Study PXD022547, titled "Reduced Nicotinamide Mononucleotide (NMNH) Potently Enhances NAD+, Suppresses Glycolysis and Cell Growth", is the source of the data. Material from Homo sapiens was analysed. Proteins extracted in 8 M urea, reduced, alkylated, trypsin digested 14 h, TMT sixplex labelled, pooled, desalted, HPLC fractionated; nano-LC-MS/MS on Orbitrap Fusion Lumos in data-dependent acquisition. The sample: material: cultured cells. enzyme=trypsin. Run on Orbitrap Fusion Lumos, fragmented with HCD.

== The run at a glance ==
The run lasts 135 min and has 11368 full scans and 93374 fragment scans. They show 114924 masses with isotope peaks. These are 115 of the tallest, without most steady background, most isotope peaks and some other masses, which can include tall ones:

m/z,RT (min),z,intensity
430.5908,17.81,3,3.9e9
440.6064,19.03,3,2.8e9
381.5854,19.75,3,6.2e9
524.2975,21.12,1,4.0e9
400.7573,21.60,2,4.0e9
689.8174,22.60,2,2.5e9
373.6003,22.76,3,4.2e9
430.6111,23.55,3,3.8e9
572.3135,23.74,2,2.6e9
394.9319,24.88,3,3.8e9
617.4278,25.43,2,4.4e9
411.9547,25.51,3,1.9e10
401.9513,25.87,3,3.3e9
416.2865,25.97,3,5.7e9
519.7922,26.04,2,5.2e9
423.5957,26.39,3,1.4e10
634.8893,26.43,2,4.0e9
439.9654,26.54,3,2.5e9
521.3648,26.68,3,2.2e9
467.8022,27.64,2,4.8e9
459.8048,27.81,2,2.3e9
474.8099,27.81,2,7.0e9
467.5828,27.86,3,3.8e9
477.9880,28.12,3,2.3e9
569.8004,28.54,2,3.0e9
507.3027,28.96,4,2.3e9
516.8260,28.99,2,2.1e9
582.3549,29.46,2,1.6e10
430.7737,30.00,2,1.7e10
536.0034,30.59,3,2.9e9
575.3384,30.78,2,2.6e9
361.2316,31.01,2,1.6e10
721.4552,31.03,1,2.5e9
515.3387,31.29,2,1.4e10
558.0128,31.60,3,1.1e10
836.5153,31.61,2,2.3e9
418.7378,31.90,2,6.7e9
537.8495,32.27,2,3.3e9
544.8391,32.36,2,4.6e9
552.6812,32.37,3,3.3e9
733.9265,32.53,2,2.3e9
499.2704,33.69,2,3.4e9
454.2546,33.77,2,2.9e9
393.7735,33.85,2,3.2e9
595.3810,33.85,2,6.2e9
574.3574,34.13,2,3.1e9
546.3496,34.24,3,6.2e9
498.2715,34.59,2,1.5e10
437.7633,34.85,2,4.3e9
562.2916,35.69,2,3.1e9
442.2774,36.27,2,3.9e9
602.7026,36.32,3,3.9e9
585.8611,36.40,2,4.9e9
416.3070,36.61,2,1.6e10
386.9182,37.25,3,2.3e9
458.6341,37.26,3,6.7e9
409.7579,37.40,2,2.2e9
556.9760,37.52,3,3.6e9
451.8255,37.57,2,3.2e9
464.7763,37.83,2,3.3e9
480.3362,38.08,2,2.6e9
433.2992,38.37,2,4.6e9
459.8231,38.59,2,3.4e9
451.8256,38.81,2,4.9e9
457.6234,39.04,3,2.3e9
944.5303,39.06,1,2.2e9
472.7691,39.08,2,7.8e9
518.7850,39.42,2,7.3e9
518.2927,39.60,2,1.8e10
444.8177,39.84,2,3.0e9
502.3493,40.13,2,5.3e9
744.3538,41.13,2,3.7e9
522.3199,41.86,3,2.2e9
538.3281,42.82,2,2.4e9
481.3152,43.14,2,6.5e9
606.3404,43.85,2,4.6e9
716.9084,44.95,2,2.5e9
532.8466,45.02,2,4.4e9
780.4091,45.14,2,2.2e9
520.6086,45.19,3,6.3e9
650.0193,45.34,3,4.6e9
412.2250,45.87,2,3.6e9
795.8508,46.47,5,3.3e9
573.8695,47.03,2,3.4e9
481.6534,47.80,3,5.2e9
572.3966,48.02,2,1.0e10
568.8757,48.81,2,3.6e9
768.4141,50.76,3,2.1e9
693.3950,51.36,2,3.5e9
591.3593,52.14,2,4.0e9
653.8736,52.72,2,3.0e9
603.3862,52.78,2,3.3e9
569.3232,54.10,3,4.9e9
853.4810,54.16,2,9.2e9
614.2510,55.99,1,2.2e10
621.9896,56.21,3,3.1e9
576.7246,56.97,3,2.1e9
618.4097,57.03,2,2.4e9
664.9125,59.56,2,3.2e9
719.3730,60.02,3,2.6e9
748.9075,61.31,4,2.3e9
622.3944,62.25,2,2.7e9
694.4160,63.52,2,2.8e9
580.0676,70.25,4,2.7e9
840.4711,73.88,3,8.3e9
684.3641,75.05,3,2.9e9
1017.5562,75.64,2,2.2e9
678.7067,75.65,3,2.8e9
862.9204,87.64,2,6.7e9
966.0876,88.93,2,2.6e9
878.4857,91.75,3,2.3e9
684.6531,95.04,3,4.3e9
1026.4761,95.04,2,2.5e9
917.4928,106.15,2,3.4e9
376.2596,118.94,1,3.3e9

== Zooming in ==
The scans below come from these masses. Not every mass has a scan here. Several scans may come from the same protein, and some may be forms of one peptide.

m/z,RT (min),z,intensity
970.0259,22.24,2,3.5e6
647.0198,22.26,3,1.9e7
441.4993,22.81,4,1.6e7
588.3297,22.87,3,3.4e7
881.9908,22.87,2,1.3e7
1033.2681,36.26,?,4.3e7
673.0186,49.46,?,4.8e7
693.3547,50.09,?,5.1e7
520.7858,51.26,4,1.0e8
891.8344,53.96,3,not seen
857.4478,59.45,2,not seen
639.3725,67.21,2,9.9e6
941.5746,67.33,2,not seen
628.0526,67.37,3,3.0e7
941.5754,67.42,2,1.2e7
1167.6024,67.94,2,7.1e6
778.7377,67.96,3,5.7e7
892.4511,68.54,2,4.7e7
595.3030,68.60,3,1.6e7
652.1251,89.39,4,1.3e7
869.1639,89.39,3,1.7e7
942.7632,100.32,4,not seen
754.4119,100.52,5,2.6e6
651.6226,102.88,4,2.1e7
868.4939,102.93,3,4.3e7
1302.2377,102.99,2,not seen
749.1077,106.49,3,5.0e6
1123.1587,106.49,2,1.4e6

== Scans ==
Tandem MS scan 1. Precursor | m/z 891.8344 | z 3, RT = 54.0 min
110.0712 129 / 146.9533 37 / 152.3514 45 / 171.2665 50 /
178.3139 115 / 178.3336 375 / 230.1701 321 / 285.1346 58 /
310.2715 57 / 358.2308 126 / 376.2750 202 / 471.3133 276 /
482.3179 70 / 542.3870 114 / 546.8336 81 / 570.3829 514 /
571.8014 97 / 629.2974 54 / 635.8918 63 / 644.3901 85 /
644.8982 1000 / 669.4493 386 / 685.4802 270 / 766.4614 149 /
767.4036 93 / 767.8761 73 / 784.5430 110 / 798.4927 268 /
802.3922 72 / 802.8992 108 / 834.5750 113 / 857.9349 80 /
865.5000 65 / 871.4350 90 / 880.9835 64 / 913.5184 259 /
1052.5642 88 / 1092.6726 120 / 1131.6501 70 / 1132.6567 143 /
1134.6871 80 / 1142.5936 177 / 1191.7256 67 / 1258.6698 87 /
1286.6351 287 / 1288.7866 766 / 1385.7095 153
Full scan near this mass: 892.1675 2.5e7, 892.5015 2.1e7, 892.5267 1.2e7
Peak labels: 376.2750 y1, 834.5750 y3, 482.3179 y4++, 1092.6726 y5, 546.8336 y5++, 1191.7256 y6, 1288.7866 y7, 644.8982 y7++, 766.4614 y10++, 880.9835 y12++, 1052.5642 y15++, 358.2308 b2, 471.3133 b3, 570.3829 b4, 669.4493 b5, 798.4927 b6, 913.5184 b7, 1142.5936 b9, 1286.6351 b11, 1385.7095 b12, 635.8918 y7-H2O++, 542.3870 a4, 230.1701 intact tag
Candidates:
1. (tmt)-GALVVEDNDSGVPVEETK(tmt)K(tmt): 99%
From: Pseudouridylate synthase 7 homolog (PUS7, Q96PZ0)

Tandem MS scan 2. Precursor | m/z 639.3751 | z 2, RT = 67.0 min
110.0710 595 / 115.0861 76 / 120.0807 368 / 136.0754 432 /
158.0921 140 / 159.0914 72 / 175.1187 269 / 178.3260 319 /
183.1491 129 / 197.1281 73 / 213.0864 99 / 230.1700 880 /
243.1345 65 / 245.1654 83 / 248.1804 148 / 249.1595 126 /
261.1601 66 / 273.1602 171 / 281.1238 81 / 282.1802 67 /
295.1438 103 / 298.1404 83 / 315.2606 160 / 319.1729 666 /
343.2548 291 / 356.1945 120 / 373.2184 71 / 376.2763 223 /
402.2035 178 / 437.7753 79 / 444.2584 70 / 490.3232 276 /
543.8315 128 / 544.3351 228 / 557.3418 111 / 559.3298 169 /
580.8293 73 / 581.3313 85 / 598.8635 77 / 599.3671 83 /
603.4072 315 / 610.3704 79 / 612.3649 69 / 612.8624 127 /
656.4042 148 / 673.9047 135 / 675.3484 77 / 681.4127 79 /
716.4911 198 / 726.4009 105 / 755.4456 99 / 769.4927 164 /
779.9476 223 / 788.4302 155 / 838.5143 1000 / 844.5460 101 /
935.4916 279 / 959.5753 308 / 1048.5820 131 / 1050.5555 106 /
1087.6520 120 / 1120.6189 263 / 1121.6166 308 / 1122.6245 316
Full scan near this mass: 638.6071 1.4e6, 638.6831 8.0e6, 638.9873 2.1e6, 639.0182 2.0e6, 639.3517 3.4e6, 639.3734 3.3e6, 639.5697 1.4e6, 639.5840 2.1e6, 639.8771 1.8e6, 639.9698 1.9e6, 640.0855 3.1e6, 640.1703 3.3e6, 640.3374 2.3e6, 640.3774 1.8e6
Peak labels: 175.1187 y1, 319.1729 y3, 675.3484 y6, 788.4302 y7, 935.4916 y8, 343.2548 b1, 490.3232 b2, 603.4072 b3, 716.4911 b4, 844.5460 b5, 959.5753 b6, 158.0921 y1-NH3, 315.2606 a1, 120.0807 immonium F, 230.1700 intact tag
Candidates:
1. (tmt)-LFLLQDSGR: 99%
From: tRNA (34-2'-O)-methyltransferase regulator WDR6 (WDR6, Q9NNW5)

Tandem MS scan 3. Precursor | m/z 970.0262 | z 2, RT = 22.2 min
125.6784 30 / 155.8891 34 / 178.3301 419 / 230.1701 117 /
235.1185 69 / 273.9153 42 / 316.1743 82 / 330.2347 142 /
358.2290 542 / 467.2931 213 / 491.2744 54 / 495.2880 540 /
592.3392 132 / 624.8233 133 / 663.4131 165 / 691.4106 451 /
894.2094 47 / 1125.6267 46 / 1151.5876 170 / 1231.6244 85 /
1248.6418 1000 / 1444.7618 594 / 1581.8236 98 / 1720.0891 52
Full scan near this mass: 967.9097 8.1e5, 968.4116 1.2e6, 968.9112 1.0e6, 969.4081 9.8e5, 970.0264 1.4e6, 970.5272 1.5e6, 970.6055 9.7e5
Peak labels: 1151.5876 y10, 1248.6418 y11, 624.8233 y11++, 1444.7618 y13, 1581.8236 y14, 358.2290 b1, 495.2880 b2, 592.3392 b3, 691.4106 b4, 1231.6244 y11-NH3, 330.2347 a1, 467.2931 a2, 663.4131 a4, 235.1185 internal-HP, 230.1701 intact tag
Candidates:
1. (tmt)-QHPVPPPAQNQNQVR: 90%
From: Zyxin (ZYX, Q15942)

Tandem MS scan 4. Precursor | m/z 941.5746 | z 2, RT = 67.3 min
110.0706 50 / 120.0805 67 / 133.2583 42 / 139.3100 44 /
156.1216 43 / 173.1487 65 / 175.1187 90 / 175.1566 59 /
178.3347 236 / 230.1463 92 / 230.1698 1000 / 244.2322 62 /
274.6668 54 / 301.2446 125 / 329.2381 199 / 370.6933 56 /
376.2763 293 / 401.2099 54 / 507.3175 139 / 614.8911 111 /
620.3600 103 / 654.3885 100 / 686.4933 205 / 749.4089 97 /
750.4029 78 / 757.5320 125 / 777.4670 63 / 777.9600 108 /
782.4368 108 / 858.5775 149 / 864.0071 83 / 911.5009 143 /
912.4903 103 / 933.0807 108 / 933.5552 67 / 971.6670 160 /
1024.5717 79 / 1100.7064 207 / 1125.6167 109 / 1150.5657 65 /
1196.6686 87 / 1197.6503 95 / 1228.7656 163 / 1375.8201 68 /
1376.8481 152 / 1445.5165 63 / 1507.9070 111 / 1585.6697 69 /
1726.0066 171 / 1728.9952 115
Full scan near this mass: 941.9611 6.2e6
Peak labels: 376.2763 y1, 507.3175 y2, 654.3885 y3, 782.4368 y4, 911.5009 y5, 1024.5717 y6, 1125.6167 y7, 1196.6686 y8, 777.4670 y9++, 329.2381 b1, 686.4933 b2, 757.5320 b3, 858.5775 b4, 971.6670 b5, 1100.7064 b6, 1228.7656 b7, 614.8911 b7++, 1375.8201 b8, 301.2446 a1, 933.0807 parent-NH3++, 120.0805 immonium F, 230.1698 intact tag
Candidates:
1. (tmt)-VK(tmt)ATIEQFMK(tmt): 99%
From: BAG family molecular chaperone regulator 1 (BAG1, Q99933)

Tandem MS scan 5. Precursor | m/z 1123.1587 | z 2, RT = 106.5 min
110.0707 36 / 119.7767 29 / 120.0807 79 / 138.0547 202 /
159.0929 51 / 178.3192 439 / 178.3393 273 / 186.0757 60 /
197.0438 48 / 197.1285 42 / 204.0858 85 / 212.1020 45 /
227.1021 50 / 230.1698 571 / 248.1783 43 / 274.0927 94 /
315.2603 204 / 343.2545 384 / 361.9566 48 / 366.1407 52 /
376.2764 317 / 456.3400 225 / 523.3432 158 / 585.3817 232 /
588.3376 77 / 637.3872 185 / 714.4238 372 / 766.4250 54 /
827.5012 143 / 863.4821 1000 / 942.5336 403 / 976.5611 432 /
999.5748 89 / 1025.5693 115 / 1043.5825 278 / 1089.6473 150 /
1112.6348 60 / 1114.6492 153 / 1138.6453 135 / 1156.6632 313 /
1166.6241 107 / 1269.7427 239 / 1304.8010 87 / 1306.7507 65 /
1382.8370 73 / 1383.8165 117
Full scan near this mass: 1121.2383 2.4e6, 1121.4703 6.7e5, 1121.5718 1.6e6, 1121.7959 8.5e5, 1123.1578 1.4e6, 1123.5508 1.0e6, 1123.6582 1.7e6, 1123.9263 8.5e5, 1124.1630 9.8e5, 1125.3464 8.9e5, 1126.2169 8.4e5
Peak labels: 376.2764 y1, 523.3432 y2, 637.3872 y3, 766.4250 y4, 863.4821 y5, 976.5611 y6, 1089.6473 y7, 343.2545 b1, 456.3400 b2, 585.3817 b3, 714.4238 b4, 827.5012 b5, 942.5336 b6, 1043.5825 b7, 1156.6632 b8, 1269.7427 b9, 1382.8370 b10, 1025.5693 b7-H2O, 1138.6453 b8-H2O, 315.2603 a1, 1114.6492 parent-NH3++, 227.1021 internal-PE, 120.0807 immonium F, 230.1698 intact tag
Candidates:
1. (tmt)-ILEEIDTLILPENFK(tmt): 99%
From: BAG family molecular chaperone regulator 1 (BAG1, Q99933)

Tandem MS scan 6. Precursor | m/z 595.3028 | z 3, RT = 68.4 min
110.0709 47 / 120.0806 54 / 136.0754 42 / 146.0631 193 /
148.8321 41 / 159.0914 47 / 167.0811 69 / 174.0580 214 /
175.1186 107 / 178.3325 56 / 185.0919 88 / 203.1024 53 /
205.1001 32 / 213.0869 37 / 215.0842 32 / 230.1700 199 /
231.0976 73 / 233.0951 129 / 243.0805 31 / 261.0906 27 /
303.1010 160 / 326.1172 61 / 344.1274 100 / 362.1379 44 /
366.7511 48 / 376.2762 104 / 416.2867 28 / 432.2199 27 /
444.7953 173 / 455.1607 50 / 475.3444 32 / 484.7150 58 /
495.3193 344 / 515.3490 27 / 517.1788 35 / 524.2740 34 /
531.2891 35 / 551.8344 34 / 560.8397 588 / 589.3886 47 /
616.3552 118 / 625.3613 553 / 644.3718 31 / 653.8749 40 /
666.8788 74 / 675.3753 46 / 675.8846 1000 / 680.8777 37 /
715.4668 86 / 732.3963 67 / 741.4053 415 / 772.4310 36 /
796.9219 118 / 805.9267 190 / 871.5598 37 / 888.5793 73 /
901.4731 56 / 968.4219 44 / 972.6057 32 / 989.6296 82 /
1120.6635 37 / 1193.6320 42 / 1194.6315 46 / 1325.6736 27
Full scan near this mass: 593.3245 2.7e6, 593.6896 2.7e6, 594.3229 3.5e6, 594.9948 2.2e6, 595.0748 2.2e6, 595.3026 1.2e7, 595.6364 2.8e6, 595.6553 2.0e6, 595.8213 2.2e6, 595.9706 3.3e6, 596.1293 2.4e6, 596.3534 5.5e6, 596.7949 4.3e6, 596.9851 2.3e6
Peak labels: 175.1186 y1, 366.7511 y4++, 416.2867 y5++, 888.5793 y6, 444.7953 y6++, 989.6296 y7, 495.3193 y7++, 1120.6635 y8, 560.8397 y8++, 625.3613 y9++, 675.8846 y10++, 741.4053 y11++, 805.9267 y12++, 174.0580 b1, 303.1010 b2, 515.3490 y2-NH3, 715.4668 y4-NH3, 871.5598 y6-NH3, 972.6057 y7-NH3, 551.8344 y8-H2O++, 616.3552 y9-H2O++, 666.8788 y10-H2O++, 732.3963 y11-H2O++, 796.9219 y12-H2O++, 517.1788 b4-H2O, 146.0631 a1, 203.1024 internal-TE-CO, 205.1001 internal-MT-CO, 213.0869 internal-TE-H2O, 215.0842 internal-MT-H2O, 231.0976 internal-TE, 233.0951 internal-MT, 243.0805 internal-EM-H2O, 261.0906 internal-EM, 344.1274 internal-EMT-H2O, 362.1379 internal-EMT, 230.1700 intact tag
Candidates:
1. (ac)-MEMTEMTGVSLK(tmt)R: 99%
From: Pseudouridylate synthase 7 homolog (PUS7, Q96PZ0)

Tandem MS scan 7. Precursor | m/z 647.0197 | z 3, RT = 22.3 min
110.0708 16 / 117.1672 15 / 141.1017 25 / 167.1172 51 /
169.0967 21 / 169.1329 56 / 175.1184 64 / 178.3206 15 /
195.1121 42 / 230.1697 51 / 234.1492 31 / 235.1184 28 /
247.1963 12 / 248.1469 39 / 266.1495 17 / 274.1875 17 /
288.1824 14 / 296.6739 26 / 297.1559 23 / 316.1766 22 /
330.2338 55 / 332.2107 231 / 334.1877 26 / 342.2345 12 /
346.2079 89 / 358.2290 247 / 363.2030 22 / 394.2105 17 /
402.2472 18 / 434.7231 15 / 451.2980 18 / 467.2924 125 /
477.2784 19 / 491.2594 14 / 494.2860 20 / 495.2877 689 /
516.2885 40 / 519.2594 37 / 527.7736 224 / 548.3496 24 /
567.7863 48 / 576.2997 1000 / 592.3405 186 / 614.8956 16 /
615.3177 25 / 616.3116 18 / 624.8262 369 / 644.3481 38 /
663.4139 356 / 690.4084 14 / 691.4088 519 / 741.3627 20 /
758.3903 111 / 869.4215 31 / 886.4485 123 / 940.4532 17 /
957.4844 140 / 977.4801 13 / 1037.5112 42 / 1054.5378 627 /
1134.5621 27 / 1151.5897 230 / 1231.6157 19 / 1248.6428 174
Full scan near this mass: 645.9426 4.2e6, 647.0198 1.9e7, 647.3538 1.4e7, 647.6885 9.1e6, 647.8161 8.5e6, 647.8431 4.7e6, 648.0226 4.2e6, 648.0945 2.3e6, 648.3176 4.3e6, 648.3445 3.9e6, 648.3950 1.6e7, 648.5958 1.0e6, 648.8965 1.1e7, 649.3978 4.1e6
The same neutral mass as scan 3, at another charge and at about the same time. Recurring here: that scan's b1, b2, b3, b4, y10, y11 and y11++.
Peak labels: 175.1184 y1, 274.1875 y2, 402.2472 y3, 516.2885 y4, 644.3481 y5, 758.3903 y6, 886.4485 y7, 957.4844 y8, 1054.5378 y9, 527.7736 y9++, 1151.5897 y10, 576.2997 y10++, 1248.6428 y11, 624.8262 y11++, 358.2290 b1, 495.2877 b2, 248.1469 b2++, 592.3405 b3, 296.6739 b3++, 691.4088 b4, 346.2079 b4++, 741.3627 y6-NH3, 869.4215 y7-NH3, 940.4532 y8-NH3, 1037.5112 y9-NH3, 519.2594 y9-NH3++, 1134.5621 y10-NH3, 567.7863 y10-NH3++, 1231.6157 y11-NH3, 616.3116 y11-NH3++, 477.2784 b2-H2O, 330.2338 a1, 467.2924 a2, 663.4139 a4, 141.1017 internal-PA-CO, 167.1172 internal-PP-CO, 169.0967 internal-PA, 195.1121 internal-PP, 235.1184 internal-HP, 266.1495 internal-PPA, 297.1559 internal-PAQ, 334.1877 internal-HPV, 363.2030 internal-PPPA, 394.2105 internal-PPAQ, 491.2594 internal-PPPAQ, 110.0708 immonium H, 230.1697 intact tag
Candidates:
1. (tmt)-QHPVPPPAQNQNQVR: 99%
From: Zyxin (ZYX, Q15942)

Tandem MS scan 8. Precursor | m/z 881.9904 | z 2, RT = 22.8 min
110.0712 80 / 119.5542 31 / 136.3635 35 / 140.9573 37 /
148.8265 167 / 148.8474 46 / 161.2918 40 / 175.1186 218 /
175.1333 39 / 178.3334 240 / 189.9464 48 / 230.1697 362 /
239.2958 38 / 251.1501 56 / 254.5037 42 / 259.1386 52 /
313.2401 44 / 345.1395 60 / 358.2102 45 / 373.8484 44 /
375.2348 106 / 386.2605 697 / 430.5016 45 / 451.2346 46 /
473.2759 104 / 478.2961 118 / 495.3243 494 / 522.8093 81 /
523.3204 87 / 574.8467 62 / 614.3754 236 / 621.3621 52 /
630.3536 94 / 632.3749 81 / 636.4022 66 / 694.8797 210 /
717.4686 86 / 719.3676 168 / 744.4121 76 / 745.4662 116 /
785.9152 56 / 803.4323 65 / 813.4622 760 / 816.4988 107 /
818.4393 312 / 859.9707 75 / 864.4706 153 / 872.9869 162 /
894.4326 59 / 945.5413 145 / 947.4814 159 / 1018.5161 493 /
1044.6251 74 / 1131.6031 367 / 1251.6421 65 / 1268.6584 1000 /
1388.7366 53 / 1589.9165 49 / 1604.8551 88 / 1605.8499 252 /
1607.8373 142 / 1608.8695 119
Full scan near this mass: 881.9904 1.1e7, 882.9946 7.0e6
Peak labels: 175.1186 y1, 375.2348 y3, 719.3676 y6, 818.4393 y7, 947.4814 y8, 1018.5161 y9, 1131.6031 y10, 1268.6584 y11, 813.4622 y12++, 495.3243 b2, 632.3749 b3, 745.4662 b4, 816.4988 b5, 945.5413 b6, 473.2759 b6++, 1044.6251 b7, 522.8093 b7++, 630.3536 b9++, 1388.7366 b10, 694.8797 b10++, 744.4121 b11++, 259.1386 y2-NH3, 358.2102 y3-NH3, 1251.6421 y11-NH3, 1608.8695 y12-NH3, 478.2961 b2-NH3, 614.3754 b3-H2O, 621.3621 b9-H2O++, 785.9152 b12-H2O++, 717.4686 a4, 872.9869 parent-H2O++, 251.1501 internal-HI, 345.1395 internal-SQE, 110.0712 immonium H, 230.1697 intact tag
Candidates:
1. HK(tmt)HIAEVSQEVTR: 99%
From: Syntaxin-binding protein 1 (STXBP1, P61764)

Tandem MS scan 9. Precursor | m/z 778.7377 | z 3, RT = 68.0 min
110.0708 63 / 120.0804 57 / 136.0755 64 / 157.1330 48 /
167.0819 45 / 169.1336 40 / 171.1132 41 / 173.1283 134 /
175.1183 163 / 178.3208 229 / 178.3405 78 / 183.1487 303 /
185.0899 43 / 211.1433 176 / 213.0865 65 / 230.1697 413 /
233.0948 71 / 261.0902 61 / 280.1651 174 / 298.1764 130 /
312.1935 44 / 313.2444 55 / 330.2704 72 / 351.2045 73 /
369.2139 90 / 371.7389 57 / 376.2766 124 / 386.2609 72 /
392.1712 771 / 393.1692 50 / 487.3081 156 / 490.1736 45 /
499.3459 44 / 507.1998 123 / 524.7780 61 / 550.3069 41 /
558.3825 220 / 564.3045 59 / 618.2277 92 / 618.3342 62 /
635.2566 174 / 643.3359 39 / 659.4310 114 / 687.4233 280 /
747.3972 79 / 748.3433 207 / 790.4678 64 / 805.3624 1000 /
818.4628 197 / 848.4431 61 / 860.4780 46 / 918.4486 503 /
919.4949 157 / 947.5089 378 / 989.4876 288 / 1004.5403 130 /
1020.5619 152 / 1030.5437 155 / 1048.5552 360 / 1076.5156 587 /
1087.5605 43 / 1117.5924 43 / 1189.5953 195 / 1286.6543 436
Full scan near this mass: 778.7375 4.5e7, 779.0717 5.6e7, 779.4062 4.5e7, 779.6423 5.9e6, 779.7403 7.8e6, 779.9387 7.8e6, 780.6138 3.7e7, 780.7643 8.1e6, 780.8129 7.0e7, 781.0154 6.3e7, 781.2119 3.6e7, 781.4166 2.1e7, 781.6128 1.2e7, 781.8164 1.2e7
Peak labels: 175.1183 y1, 392.1712 y3, 507.1998 y4, 635.2566 y5, 748.3433 y6, 805.3624 y7, 918.4486 y8, 989.4876 y9, 1076.5156 y10, 1189.5953 y11, 1286.6543 y12, 558.3825 b3, 687.4233 b4, 818.4628 b5, 947.5089 b6, 1048.5552 b7, 524.7780 b7++, 490.1736 y4-NH3, 618.2277 y5-NH3, 1030.5437 b7-H2O, 564.3045 b8-H2O++, 173.1283 a2, 659.4310 a4, 790.4678 a5, 1020.5619 a7, 171.1132 internal-LG, 183.1487 internal-PL-CO, 211.1433 internal-PL, 233.0948 internal-EM-CO, 261.0902 internal-EM, 280.1651 internal-PLS-H2O, 298.1764 internal-PLS, 312.1935 internal-TPL, 369.2139 internal-PLSA, 487.3081 internal-K(tmt)E, 230.1697 intact tag
Candidates:
1. SLK(tmt)EMETPLSALGIQDGC(cam)R: 99%
From: BAG family molecular chaperone regulator 1 (BAG1, Q99933)

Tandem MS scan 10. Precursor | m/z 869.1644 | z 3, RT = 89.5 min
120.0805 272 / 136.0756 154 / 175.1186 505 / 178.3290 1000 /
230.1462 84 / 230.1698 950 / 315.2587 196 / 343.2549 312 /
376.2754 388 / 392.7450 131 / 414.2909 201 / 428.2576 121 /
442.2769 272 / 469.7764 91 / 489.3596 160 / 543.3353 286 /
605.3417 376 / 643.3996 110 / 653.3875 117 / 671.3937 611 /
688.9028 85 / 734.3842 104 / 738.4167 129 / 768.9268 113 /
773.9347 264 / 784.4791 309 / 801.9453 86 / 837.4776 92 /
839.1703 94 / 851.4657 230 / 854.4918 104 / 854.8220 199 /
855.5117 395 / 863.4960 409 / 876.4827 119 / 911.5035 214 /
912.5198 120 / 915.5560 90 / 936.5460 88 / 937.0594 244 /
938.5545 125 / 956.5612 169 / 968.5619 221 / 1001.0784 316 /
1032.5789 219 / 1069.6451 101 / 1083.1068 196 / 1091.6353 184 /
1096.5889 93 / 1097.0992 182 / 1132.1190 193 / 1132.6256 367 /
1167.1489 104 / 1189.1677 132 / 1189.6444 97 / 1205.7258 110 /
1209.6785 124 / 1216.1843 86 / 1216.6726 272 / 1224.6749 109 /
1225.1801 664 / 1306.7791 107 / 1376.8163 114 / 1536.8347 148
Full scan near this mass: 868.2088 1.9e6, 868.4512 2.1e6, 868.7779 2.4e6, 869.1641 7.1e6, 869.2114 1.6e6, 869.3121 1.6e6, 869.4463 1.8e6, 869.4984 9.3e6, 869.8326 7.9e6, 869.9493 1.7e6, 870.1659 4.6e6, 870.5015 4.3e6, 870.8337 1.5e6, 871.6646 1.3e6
Peak labels: 175.1186 y1, 442.2769 y4, 605.3417 y5, 734.3842 y6, 1091.6353 y7, 653.3875 y9++, 1376.8163 y10, 688.9028 y10++, 1536.8347 y11, 768.9268 y11++, 911.5035 y14++, 1096.5889 y17++, 1132.1190 y18++, 343.2549 b1, 414.2909 b2, 543.3353 b3, 671.3937 b4, 784.4791 b5, 855.5117 b6, 956.5612 b7, 1069.6451 b8, 936.5460 b13++, 1001.0784 b14++, 1216.1843 b18++, 938.5545 b7-H2O, 315.2587 a1, 643.3996 a4, 863.4960 parent-NH3+++, 136.0756 immonium Y, 230.1698 intact tag, 1097.0992 y17++ isotope, 1132.6256 y18++ isotope
Candidates:
1. (tmt)-LAEQIATLC(cam)ATLK(tmt)EYPAVR: 99%
From: Syntaxin-binding protein 1 (STXBP1, P61764)

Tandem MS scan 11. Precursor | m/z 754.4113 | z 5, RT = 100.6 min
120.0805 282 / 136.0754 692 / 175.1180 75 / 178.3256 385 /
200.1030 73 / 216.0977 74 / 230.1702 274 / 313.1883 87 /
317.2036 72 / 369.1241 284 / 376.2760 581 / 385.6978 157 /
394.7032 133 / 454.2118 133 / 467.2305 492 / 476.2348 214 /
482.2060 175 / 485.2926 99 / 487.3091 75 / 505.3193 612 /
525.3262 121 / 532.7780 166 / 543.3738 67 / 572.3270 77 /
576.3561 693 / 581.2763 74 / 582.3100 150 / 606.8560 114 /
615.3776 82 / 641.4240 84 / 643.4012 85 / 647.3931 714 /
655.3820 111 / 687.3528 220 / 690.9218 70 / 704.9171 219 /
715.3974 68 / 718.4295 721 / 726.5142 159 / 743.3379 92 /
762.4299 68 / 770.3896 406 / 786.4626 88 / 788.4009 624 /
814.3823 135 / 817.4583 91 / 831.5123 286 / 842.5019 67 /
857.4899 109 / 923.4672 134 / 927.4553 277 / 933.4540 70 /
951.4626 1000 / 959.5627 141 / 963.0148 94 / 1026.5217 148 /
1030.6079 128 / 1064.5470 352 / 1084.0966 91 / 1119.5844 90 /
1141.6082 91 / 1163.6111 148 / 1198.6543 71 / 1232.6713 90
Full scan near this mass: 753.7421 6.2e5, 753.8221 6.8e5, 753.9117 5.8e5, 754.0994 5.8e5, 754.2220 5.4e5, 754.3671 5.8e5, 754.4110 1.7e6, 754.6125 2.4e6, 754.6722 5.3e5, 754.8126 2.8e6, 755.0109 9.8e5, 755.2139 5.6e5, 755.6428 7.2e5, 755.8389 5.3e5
Peak labels: 376.2760 y1, 505.3193 y2, 576.3561 y3, 647.3931 y4, 718.4295 y5, 831.5123 y6, 959.5627 y7, 1030.6079 y8, 317.2036 b1, 485.2926 b3, 572.3270 b4, 687.3528 b5, 788.4009 b6, 951.4626 b7, 1064.5470 b8, 1163.6111 b9, 963.0148 b14++, 1084.0966 b16++, 1141.6082 b17++, 487.3091 y2-H2O, 770.3896 b6-H2O, 933.4540 b7-H2O, 923.4672 a7, 200.1030 internal-QA, 216.0977 internal-SQ, 313.1883 internal-AQL, 120.0805 immonium F, 136.0754 immonium Y, 230.1702 intact tag
Candidates:
1. (tmt)-SPASDTYIVFGEAK(tmt)IEDLSQQAQLAAAEK(tmt): 99%
From: Nascent polypeptide-associated complex subunit alpha (NACA, Q13765)

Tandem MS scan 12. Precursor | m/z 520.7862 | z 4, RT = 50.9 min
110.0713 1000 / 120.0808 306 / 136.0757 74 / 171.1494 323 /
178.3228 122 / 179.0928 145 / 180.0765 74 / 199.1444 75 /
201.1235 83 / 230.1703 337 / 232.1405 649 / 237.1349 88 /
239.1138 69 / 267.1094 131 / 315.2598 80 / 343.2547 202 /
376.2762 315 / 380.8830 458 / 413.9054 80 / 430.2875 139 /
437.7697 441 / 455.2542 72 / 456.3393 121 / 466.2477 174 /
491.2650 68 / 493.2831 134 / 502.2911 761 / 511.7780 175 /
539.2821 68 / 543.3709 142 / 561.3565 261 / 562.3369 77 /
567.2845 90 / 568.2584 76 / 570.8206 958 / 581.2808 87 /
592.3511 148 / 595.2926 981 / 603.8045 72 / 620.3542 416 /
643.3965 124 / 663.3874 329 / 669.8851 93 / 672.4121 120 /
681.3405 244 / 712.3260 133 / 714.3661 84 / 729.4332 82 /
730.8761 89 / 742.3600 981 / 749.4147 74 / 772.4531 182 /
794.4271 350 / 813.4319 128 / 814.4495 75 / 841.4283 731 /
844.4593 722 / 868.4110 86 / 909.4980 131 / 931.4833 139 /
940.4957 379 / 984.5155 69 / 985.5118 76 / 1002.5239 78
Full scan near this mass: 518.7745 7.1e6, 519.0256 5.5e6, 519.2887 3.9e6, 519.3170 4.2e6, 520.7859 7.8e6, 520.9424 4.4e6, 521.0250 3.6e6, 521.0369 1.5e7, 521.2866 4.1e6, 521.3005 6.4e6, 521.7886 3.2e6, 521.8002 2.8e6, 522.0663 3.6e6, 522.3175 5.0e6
Peak labels: 232.1405 y2, 437.7697 y6++, 502.2911 y7++, 570.8206 y8++, 380.8830 y8+++, 620.3542 y9++, 413.9054 y9+++, 669.8851 y10++, 844.4593 y13++, 595.2926 b3, 742.3600 b4, 841.4283 b5, 940.4957 b6, 539.2821 b7++, 603.8045 b8++, 493.2831 y7-H2O++, 714.3661 a4, 813.4319 a5, 171.1494 internal-VV-CO, 199.1444 internal-VV, 237.1349 internal-VH, 239.1138 internal-HE-CO, 267.1094 internal-HE, 643.3965 internal-IGK(tmt)D, 110.0713 immonium H, 120.0808 immonium F, 136.0757 immonium Y, 230.1703 intact tag
Candidates:
1. (tmt)-YSDFVVHEIGK(tmt)DGR: 99%
From: Pseudouridylate synthase 7 homolog (PUS7, Q96PZ0)

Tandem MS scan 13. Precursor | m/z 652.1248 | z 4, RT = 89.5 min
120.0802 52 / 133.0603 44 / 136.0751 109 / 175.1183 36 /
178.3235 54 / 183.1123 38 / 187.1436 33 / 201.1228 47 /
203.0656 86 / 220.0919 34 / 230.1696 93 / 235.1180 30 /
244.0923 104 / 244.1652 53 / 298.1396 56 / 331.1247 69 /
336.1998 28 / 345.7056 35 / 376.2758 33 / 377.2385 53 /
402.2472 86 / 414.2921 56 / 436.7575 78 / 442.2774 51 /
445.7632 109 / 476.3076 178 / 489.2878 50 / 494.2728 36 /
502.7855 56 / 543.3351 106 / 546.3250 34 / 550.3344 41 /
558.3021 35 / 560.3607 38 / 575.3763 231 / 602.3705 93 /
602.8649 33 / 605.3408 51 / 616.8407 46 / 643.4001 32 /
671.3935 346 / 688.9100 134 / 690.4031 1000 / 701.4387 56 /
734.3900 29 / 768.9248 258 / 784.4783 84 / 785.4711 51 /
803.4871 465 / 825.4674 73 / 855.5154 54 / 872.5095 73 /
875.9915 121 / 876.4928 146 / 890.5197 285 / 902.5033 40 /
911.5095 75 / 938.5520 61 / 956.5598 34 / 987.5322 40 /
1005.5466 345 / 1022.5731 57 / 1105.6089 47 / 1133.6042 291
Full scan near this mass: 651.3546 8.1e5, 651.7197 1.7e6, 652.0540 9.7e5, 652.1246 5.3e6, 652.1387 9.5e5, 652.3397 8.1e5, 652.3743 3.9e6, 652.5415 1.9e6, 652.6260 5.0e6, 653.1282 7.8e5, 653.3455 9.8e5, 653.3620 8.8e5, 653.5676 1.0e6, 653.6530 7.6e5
The same neutral mass as scan 10, in a different charge state and at about the same time. The peaks in common include that scan's b7, y1, y4, y5, y6, y10++, y11++ and y14++.
Peak labels: 175.1183 y1, 442.2774 y4, 605.3408 y5, 734.3900 y6, 546.3250 y7++, 602.8649 y8++, 402.2472 y8+++, 688.9100 y10++, 768.9248 y11++, 825.4674 y12++, 875.9915 y13++, 911.5095 y14++, 414.2921 b2, 543.3351 b3, 671.3935 b4, 784.4783 b5, 855.5154 b6, 956.5598 b7, 902.5033 y14-H2O++, 938.5520 b7-H2O, 643.4001 a4, 701.4387 internal-TLK(tmt)E, 136.0751 immonium Y, 230.1696 intact tag, 876.4928 y13++ isotope
Candidates:
1. (tmt)-LAEQIATLC(cam)ATLK(tmt)EYPAVR: 99%
From: Syntaxin-binding protein 1 (STXBP1, P61764)

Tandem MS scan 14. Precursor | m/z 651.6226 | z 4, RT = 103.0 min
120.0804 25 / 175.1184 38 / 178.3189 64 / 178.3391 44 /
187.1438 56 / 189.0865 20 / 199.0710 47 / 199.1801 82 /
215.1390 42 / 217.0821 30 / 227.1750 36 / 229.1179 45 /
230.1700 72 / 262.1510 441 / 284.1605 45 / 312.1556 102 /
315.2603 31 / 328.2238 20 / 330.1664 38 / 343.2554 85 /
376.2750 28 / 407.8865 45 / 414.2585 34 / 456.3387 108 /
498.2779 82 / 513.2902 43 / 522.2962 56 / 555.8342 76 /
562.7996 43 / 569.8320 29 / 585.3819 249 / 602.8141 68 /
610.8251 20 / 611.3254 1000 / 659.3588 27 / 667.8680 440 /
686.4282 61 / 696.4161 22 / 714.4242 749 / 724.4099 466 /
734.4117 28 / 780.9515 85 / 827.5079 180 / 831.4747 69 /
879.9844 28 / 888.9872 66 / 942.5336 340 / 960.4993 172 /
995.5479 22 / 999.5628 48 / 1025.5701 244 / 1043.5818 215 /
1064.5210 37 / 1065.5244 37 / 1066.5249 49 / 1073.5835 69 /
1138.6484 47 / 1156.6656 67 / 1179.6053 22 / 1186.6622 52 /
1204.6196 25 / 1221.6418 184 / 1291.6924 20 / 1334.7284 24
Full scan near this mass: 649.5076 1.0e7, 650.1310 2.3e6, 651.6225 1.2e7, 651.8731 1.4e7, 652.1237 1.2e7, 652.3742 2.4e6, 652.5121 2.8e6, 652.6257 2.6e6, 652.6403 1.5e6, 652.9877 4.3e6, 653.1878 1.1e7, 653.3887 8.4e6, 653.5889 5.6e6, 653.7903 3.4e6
Compared with scan 5, this peptide measures about 358.16 Da heavier. Recurring here: scan 5's b1, b2, b3, b4, b5, b6, b7 and b8. Shifted by that mass: scan 5's y3 to 995.5479 (y6 here), y5 to 1221.6418 (y8 here), y6 to 1334.7284 (y9 here).
Peak labels: 175.1184 y1, 262.1510 y2, 995.5479 y6, 498.2779 y6++, 562.7996 y7++, 1221.6418 y8, 611.3254 y8++, 407.8865 y8+++, 1334.7284 y9, 667.8680 y9++, 724.4099 y10++, 780.9515 y11++, 831.4747 y12++, 888.9872 y13++, 343.2554 b1, 456.3387 b2, 585.3819 b3, 714.4242 b4, 827.5079 b5, 942.5336 b6, 1043.5818 b7, 1156.6656 b8, 1204.6196 y8-NH3, 602.8141 y8-NH3++, 659.3588 y9-NH3++, 879.9844 y13-H2O++, 696.4161 b4-H2O, 1025.5701 b7-H2O, 1138.6484 b8-H2O, 315.2603 a1, 686.4282 a4, 187.1438 internal-TL-CO, 189.0865 internal-DT-CO, 199.0710 internal-DT-H2O, 199.1801 internal-LI-CO, 215.1390 internal-TL, 217.0821 internal-DT, 227.1750 internal-LI, 229.1179 internal-ID, 312.1556 internal-IDT-H2O, 328.2238 internal-TLI, 330.1664 internal-IDT, 960.4993 internal-PENFK(tmt)D, 120.0804 immonium F, 230.1700 intact tag
Candidates:
1. (tmt)-ILEEIDTLILPENFK(tmt)DSR: 99%
From: BAG family molecular chaperone regulator 1 (BAG1, Q99933)

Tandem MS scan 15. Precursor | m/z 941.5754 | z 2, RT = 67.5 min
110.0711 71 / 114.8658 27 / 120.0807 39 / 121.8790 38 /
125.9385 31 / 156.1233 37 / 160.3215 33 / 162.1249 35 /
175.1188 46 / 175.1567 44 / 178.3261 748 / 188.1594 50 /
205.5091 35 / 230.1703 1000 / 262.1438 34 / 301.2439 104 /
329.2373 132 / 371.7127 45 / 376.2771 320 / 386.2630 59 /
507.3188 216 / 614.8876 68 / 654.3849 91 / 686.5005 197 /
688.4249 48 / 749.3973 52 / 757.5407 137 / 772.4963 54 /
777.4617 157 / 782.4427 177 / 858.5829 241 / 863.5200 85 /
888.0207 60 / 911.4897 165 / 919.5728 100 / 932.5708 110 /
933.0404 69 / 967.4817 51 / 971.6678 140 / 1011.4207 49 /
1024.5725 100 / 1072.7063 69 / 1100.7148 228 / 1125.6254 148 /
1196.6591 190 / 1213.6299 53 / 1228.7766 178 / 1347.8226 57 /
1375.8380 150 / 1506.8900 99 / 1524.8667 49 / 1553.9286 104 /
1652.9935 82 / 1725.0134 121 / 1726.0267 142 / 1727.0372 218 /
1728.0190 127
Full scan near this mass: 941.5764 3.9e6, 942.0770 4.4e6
The same precursor as scan 4 and at about the same time. Recurring here: scan 4's y2, y3, y4, y5, y6, y7, y8 and y9++.
Peak labels: 376.2771 y1, 507.3188 y2, 654.3849 y3, 782.4427 y4, 911.4897 y5, 1024.5725 y6, 1125.6254 y7, 1196.6591 y8, 1553.9286 y9, 777.4617 y9++, 329.2373 b1, 686.5005 b2, 757.5407 b3, 858.5829 b4, 971.6678 b5, 1100.7148 b6, 1228.7766 b7, 614.8876 b7++, 1375.8380 b8, 688.4249 b8++, 1506.8900 b9, 301.2439 a1, 932.5708 parent-H2O++, 120.0807 immonium F, 230.1703 intact tag
Candidates:
1. (tmt)-VK(tmt)ATIEQFMK(tmt): 99%
From: BAG family molecular chaperone regulator 1 (BAG1, Q99933)

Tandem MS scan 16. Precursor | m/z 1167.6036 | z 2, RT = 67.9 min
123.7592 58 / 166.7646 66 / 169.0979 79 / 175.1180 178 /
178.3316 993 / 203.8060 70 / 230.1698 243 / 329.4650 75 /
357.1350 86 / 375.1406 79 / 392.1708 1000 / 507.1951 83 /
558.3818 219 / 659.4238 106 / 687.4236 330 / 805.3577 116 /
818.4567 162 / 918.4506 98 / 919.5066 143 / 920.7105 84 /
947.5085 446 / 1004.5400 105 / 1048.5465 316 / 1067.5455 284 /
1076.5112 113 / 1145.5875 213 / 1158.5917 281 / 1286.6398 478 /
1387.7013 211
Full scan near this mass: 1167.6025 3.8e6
Same neutral mass as scan 9, at another charge and at about the same time. Recurring here: scan 9's b7, y1, y3, y4, y7, y8, y10 and y12.
Peak labels: 175.1180 y1, 392.1708 y3, 507.1951 y4, 805.3577 y7, 918.4506 y8, 1076.5112 y10, 1286.6398 y12, 1387.7013 y13, 1067.5455 y17++, 558.3818 b3, 687.4236 b4, 818.4567 b5, 947.5085 b6, 1048.5465 b7, 1145.5875 b8, 375.1406 y3-NH3, 659.4238 a4, 919.5066 a6, 1158.5917 parent-H2O++, 230.1698 intact tag
Candidates:
1. SLK(tmt)EMETPLSALGIQDGC(cam)R: 99%
From: BAG family molecular chaperone regulator 1 (BAG1, Q99933)

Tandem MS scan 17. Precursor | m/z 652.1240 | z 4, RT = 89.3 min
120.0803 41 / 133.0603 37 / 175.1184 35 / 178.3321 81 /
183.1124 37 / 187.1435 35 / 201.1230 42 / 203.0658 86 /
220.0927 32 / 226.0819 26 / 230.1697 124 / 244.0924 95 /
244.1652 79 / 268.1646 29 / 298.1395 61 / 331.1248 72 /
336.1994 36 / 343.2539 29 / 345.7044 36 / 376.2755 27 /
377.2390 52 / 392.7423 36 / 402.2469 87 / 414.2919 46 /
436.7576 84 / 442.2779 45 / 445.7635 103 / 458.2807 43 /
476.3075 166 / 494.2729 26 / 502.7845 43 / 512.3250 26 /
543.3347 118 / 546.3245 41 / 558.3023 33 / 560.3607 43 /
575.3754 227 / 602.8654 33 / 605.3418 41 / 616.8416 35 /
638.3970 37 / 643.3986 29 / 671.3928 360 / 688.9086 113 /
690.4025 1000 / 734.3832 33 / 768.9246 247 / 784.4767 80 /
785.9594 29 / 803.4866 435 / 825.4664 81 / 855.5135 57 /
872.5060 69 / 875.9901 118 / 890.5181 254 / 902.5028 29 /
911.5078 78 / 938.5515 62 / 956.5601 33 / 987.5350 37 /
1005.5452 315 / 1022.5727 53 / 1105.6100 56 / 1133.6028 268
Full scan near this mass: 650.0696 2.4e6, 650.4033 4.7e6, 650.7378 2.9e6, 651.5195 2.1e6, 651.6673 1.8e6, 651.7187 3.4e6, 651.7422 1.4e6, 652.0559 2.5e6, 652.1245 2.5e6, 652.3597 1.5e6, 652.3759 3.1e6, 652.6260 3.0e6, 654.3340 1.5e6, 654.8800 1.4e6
The same precursor as scan 13 and at about the same time. The peaks in common include that scan's y7++, y8++, y8+++, y10++, y11++, y12++, y13++ and y14++.
Peak labels: 175.1184 y1, 442.2779 y4, 605.3418 y5, 734.3832 y6, 546.3245 y7++, 602.8654 y8++, 402.2469 y8+++, 688.9086 y10++, 768.9246 y11++, 825.4664 y12++, 875.9901 y13++, 911.5078 y14++, 343.2539 b1, 414.2919 b2, 543.3347 b3, 671.3928 b4, 784.4767 b5, 855.5135 b6, 956.5601 b7, 902.5028 y14-H2O++, 938.5515 b7-H2O, 643.3986 a4, 268.1646 internal-PAV, 230.1697 intact tag
Candidates:
1. (tmt)-LAEQIATLC(cam)ATLK(tmt)EYPAVR: 99%
From: Syntaxin-binding protein 1 (STXBP1, P61764)

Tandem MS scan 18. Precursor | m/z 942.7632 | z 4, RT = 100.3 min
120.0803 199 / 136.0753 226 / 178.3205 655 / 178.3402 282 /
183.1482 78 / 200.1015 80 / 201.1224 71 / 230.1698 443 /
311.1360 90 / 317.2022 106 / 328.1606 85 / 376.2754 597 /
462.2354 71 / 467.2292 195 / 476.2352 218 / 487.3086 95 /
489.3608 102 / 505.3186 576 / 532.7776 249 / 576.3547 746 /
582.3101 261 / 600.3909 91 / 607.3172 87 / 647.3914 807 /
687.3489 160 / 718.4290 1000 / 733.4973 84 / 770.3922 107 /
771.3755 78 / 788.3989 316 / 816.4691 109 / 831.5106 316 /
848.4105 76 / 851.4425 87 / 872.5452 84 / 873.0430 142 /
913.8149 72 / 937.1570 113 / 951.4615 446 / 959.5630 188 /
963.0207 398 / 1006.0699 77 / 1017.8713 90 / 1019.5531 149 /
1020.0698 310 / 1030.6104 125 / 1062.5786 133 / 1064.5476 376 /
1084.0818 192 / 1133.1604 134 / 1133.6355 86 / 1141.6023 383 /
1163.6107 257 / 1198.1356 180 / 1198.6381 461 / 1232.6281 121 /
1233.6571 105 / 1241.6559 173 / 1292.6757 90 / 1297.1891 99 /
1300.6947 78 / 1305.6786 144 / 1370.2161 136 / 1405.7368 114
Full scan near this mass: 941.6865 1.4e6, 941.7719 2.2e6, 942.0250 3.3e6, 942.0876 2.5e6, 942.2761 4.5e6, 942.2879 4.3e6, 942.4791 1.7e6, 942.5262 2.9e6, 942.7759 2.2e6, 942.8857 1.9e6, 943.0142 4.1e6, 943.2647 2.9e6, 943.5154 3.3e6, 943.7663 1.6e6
Same neutral mass as scan 11, in a different charge state and at about the same time. Recurring here: scan 11's y1, y2, y3, y4, y5, y6, y7 and y8.
Peak labels: 376.2754 y1, 505.3186 y2, 576.3547 y3, 647.3914 y4, 718.4290 y5, 831.5106 y6, 959.5630 y7, 1030.6104 y8, 317.2022 b1, 687.3489 b5, 788.3989 b6, 951.4615 b7, 1064.5476 b8, 1163.6107 b9, 963.0207 b14++, 1019.5531 b15++, 1084.0818 b16++, 1141.6023 b17++, 1198.1356 b18++, 1241.6559 b19++, 1305.6786 b20++, 487.3086 y2-H2O, 770.3922 b6-H2O, 1292.6757 b10-H2O, 1297.1891 b20-NH3++, 200.1015 internal-QA, 201.1224 internal-LS, 328.1606 internal-QQA, 120.0803 immonium F, 136.0753 immonium Y, 230.1698 intact tag, 1198.6381 b18++ isotope
Candidates:
1. (tmt)-SPASDTYIVFGEAK(tmt)IEDLSQQAQLAAAEK(tmt): 99%
From: Nascent polypeptide-associated complex subunit alpha (NACA, Q13765)
Likely co-fragmented peptide: (tmt)-SAVLSEPVLFLK(tmt)PSTAYAPEGSPILMPAYTR, charge 4, m/z 941.77; its peaks: 600.3909 b4, 607.3172 y5, 816.4691 b6, 851.4425 y7

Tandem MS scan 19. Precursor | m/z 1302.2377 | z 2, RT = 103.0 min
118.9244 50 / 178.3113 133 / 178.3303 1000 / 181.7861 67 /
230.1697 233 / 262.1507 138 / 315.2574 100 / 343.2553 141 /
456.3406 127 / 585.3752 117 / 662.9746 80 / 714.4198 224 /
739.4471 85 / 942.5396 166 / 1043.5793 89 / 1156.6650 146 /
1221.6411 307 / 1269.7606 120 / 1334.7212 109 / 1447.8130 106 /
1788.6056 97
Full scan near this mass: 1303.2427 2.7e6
The same neutral mass as scan 14, at another charge and at about the same time. The peaks in common include that scan's b3, b4, b6, b7, b8, y2, y8 and y9.
Peak labels: 262.1507 y2, 1221.6411 y8, 1334.7212 y9, 1447.8130 y10, 343.2553 b1, 456.3406 b2, 585.3752 b3, 714.4198 b4, 942.5396 b6, 1043.5793 b7, 1156.6650 b8, 1269.7606 b9, 315.2574 a1, 230.1697 intact tag
Candidates:
1. (tmt)-ILEEIDTLILPENFK(tmt)DSR: 99%
From: BAG family molecular chaperone regulator 1 (BAG1, Q99933)

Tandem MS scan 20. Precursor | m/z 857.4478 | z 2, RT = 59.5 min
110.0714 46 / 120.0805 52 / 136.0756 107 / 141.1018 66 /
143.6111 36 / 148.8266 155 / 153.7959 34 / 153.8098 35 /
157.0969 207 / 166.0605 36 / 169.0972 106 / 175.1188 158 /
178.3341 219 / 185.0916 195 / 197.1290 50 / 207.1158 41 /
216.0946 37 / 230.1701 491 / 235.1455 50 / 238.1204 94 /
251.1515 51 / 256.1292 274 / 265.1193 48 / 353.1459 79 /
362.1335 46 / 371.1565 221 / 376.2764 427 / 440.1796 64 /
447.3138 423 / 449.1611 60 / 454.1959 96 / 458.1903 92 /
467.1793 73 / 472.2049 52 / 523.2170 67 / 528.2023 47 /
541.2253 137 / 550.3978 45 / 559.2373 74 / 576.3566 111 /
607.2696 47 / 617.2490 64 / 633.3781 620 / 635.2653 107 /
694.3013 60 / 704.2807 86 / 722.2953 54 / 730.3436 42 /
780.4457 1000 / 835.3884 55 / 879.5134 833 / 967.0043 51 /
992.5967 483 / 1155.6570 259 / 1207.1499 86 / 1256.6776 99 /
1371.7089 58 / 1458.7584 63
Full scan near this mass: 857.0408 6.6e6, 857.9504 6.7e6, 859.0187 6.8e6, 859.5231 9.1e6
Peak labels: 376.2764 y1, 447.3138 y2, 576.3566 y3, 633.3781 y4, 780.4457 y5, 879.5134 y6, 992.5967 y7, 1155.6570 y8, 1458.7584 y11, 185.0916 b2, 256.1292 b3, 458.1903 b5, 559.2373 b6, 722.2953 b7, 835.3884 b8, 238.1204 b3-H2O, 440.1796 b5-H2O, 541.2253 b6-H2O, 704.2807 b7-H2O, 157.0969 a2, 694.3013 a7, 141.1018 internal-PA-CO, 169.0972 internal-PA, 265.1193 internal-TY, 371.1565 internal-PASD, 467.1793 internal-SDTY, 472.2049 internal-PASDT, 635.2653 internal-PASDTY, 120.0805 immonium F, 136.0756 immonium Y, 230.1701 intact tag
Candidates:
1. SPASDTYIVFGEAK(tmt): 90%
2. SPADSTYIVFGEAK(tmt): 5%
Two adjacent residues could be the other way round.
From: Nascent polypeptide-associated complex subunit alpha (NACA, Q13765)

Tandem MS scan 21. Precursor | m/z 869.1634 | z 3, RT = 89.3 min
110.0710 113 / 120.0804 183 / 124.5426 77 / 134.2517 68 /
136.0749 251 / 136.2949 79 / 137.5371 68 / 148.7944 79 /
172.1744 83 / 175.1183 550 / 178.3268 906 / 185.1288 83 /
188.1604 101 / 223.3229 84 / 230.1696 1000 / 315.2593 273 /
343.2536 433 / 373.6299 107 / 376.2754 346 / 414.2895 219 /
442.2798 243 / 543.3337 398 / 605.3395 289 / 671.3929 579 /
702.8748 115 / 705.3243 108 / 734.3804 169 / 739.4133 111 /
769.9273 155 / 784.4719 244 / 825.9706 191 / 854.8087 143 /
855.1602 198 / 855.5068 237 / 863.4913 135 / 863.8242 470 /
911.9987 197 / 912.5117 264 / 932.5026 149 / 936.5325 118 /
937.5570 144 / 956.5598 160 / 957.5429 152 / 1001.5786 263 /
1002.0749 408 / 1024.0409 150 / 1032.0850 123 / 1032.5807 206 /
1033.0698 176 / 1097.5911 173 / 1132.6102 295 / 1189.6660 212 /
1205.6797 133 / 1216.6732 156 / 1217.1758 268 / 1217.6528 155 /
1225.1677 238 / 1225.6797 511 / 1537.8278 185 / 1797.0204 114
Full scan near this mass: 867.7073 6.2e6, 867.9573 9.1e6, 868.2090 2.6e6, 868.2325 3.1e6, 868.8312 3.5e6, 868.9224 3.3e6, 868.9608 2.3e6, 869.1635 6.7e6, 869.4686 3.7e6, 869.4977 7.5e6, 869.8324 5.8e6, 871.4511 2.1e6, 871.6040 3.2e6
Same neutral mass as scan 17, at another charge and at about the same time. Shared peaks include scan 17's b4, b5, b6, b7, y1, y4, y5 and y6.
Peak labels: 175.1183 y1, 442.2798 y4, 605.3395 y5, 734.3804 y6, 1032.0850 y16++, 343.2536 b1, 414.2895 b2, 543.3337 b3, 671.3929 b4, 784.4719 b5, 855.5068 b6, 956.5598 b7, 315.2593 a1, 863.4913 parent-NH3+++, 136.0749 immonium Y, 230.1696 intact tag, 1032.5807 y16++ isotope
Candidates:
1. (tmt)-LAEQIATLC(cam)ATLK(tmt)EYPAVR: 99%
From: Syntaxin-binding protein 1 (STXBP1, P61764)

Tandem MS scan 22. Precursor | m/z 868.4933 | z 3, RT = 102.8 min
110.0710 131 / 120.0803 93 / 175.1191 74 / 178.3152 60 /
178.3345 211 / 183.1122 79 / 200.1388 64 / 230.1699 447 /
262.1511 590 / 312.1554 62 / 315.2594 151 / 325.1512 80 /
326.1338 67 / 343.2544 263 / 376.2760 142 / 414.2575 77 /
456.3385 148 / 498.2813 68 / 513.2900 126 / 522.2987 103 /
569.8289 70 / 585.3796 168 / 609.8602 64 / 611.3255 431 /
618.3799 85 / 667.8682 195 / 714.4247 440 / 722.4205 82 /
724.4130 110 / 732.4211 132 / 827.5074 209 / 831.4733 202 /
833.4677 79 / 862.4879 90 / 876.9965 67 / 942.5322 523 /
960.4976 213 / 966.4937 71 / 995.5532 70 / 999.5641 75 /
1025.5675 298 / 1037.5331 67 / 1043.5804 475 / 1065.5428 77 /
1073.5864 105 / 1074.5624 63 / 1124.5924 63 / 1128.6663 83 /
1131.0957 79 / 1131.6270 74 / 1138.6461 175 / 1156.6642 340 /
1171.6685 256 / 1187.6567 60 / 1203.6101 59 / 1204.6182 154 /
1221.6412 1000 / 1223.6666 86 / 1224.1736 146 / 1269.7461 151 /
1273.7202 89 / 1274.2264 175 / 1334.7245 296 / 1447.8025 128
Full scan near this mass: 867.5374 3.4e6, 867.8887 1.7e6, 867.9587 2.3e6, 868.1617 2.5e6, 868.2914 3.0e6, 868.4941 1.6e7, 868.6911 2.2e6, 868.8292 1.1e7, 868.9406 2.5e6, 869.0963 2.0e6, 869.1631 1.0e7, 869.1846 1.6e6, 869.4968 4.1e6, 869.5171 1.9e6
Same neutral mass as scan 19, in a different charge state and at about the same time. Recurring here: scan 19's b6, b7, b8, b9, y2, y8, y9 and y10.
Peak labels: 175.1191 y1, 262.1511 y2, 995.5532 y6, 498.2813 y6++, 1124.5924 y7, 1221.6412 y8, 611.3255 y8++, 1334.7245 y9, 667.8682 y9++, 1447.8025 y10, 724.4130 y10++, 831.4733 y12++, 1074.5624 y16++, 343.2544 b1, 456.3385 b2, 585.3796 b3, 714.4247 b4, 827.5074 b5, 942.5322 b6, 1043.5804 b7, 1156.6642 b8, 1269.7461 b9, 1171.6685 b16++, 1204.6182 y8-NH3, 1025.5675 b7-H2O, 1138.6461 b8-H2O, 315.2594 a1, 1128.6663 a8, 862.4879 parent-H2O+++, 960.4976 internal-PENFK(tmt)D, 120.0803 immonium F, 230.1699 intact tag
Candidates:
1. (tmt)-ILEEIDTLILPENFK(tmt)DSR: 99%
From: BAG family molecular chaperone regulator 1 (BAG1, Q99933)

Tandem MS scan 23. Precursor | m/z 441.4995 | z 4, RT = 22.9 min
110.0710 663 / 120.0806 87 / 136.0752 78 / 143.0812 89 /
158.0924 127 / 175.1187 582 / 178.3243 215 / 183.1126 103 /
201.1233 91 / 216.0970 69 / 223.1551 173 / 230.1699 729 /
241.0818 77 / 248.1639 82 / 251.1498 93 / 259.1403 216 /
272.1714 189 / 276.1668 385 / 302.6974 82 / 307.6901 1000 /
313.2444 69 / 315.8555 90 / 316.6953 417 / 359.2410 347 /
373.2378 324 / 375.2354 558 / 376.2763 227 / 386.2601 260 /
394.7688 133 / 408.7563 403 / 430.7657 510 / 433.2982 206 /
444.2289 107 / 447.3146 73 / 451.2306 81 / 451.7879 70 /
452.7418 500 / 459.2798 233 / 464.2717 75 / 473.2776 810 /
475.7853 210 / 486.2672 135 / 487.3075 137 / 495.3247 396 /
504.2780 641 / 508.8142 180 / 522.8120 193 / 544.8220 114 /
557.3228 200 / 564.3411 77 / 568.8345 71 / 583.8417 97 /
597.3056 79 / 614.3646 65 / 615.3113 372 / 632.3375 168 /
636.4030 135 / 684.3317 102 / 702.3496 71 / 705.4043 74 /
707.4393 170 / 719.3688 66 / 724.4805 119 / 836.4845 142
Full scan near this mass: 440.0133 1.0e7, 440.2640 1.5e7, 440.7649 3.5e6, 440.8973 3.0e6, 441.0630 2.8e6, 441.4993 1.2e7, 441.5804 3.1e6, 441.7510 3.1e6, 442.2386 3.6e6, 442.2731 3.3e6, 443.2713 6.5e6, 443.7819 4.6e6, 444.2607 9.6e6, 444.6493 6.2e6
The same neutral mass as scan 8, at another charge and at about the same time. The peaks in common include scan 8's b2, b6++, b7++, y1, y3 and y6.
Peak labels: 175.1187 y1, 276.1668 y2, 375.2354 y3, 504.2780 y4, 632.3375 y5, 719.3688 y6, 495.3247 b2, 248.1639 b2++, 316.6953 b3++, 373.2378 b4++, 408.7563 b5++, 473.2776 b6++, 315.8555 b6+++, 522.8120 b7++, 158.0924 y1-NH3, 259.1403 y2-NH3, 486.2672 y4-H2O, 615.3113 y5-NH3, 702.3496 y6-NH3, 307.6901 b3-H2O++, 464.2717 b6-H2O++, 557.3228 b8-H2O++, 183.1126 internal-VT-H2O, 201.1233 internal-VT, 216.0970 internal-SQ, 223.1551 internal-HI-CO, 251.1498 internal-HI, 451.2306 internal-HIAE, 110.0710 immonium H, 230.1699 intact tag
Candidates:
1. HK(tmt)HIAEVSQEVTR: 99%
From: Syntaxin-binding protein 1 (STXBP1, P61764)

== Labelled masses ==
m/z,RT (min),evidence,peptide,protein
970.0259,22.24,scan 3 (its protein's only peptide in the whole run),(tmt)-QHPVPPPAQNQNQVR,ZYX (rests on one peptide)
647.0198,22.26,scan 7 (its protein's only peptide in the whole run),(tmt)-QHPVPPPAQNQNQVR,ZYX (rests on one peptide)
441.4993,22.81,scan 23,HK(tmt)HIAEVSQEVTR,STXBP1
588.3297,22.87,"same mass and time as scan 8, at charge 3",HK(tmt)HIAEVSQEVTR,STXBP1
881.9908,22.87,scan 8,HK(tmt)HIAEVSQEVTR,STXBP1
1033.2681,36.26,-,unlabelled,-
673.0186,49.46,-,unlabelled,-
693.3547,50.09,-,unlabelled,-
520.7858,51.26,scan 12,(tmt)-YSDFVVHEIGK(tmt)DGR,PUS7
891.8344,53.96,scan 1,(tmt)-GALVVEDNDSGVPVEETK(tmt)K(tmt),PUS7
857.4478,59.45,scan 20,SPASDTYIVFGEAK(tmt),NACA
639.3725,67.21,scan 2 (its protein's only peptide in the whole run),(tmt)-LFLLQDSGR,WDR6 (rests on one peptide)
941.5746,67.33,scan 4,(tmt)-VK(tmt)ATIEQFMK(tmt),BAG1
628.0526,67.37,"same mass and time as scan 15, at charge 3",(tmt)-VK(tmt)ATIEQFMK(tmt),BAG1
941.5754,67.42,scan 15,(tmt)-VK(tmt)ATIEQFMK(tmt),BAG1
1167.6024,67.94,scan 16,SLK(tmt)EMETPLSALGIQDGC(cam)R,BAG1
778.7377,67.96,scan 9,SLK(tmt)EMETPLSALGIQDGC(cam)R,BAG1
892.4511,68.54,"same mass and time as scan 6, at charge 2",(ac)-MEMTEMTGVSLK(tmt)R,PUS7
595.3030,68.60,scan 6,(ac)-MEMTEMTGVSLK(tmt)R,PUS7
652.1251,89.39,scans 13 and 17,(tmt)-LAEQIATLC(cam)ATLK(tmt)EYPAVR,STXBP1
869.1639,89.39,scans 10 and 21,(tmt)-LAEQIATLC(cam)ATLK(tmt)EYPAVR,STXBP1
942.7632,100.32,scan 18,(tmt)-SPASDTYIVFGEAK(tmt)IEDLSQQAQLAAAEK(tmt),NACA
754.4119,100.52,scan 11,(tmt)-SPASDTYIVFGEAK(tmt)IEDLSQQAQLAAAEK(tmt),NACA
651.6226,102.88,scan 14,(tmt)-ILEEIDTLILPENFK(tmt)DSR,BAG1
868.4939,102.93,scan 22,(tmt)-ILEEIDTLILPENFK(tmt)DSR,BAG1
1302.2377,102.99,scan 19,(tmt)-ILEEIDTLILPENFK(tmt)DSR,BAG1
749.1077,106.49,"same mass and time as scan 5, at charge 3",(tmt)-ILEEIDTLILPENFK(tmt),BAG1
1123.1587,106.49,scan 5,(tmt)-ILEEIDTLILPENFK(tmt),BAG1

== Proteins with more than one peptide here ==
- Scans 1, 6 and 12: 3 peptides of Pseudouridylate synthase 7 homolog (PUS7, Q96PZ0). These scans cover residues 1-32 and 134-147 of its 661 residues.
- Scans 4, 5, 9, 14, 15, 16, 19 and 22: 4 peptides of BAG family molecular chaperone regulator 1 (BAG1, Q99933). These scans cover residues 196-214 and 278-305 of its 345 residues.
- Scans 8, 10, 13, 17, 21 and 23: 2 peptides of Syntaxin-binding protein 1 (STXBP1, P61764). These scans cover residues 172-190 and 293-305 of its 594 residues.
- Scans 11, 18 and 20: 2 peptides of Nascent polypeptide-associated complex subunit alpha (NACA, Q13765). These scans cover residues 114-142 of its 215 residues.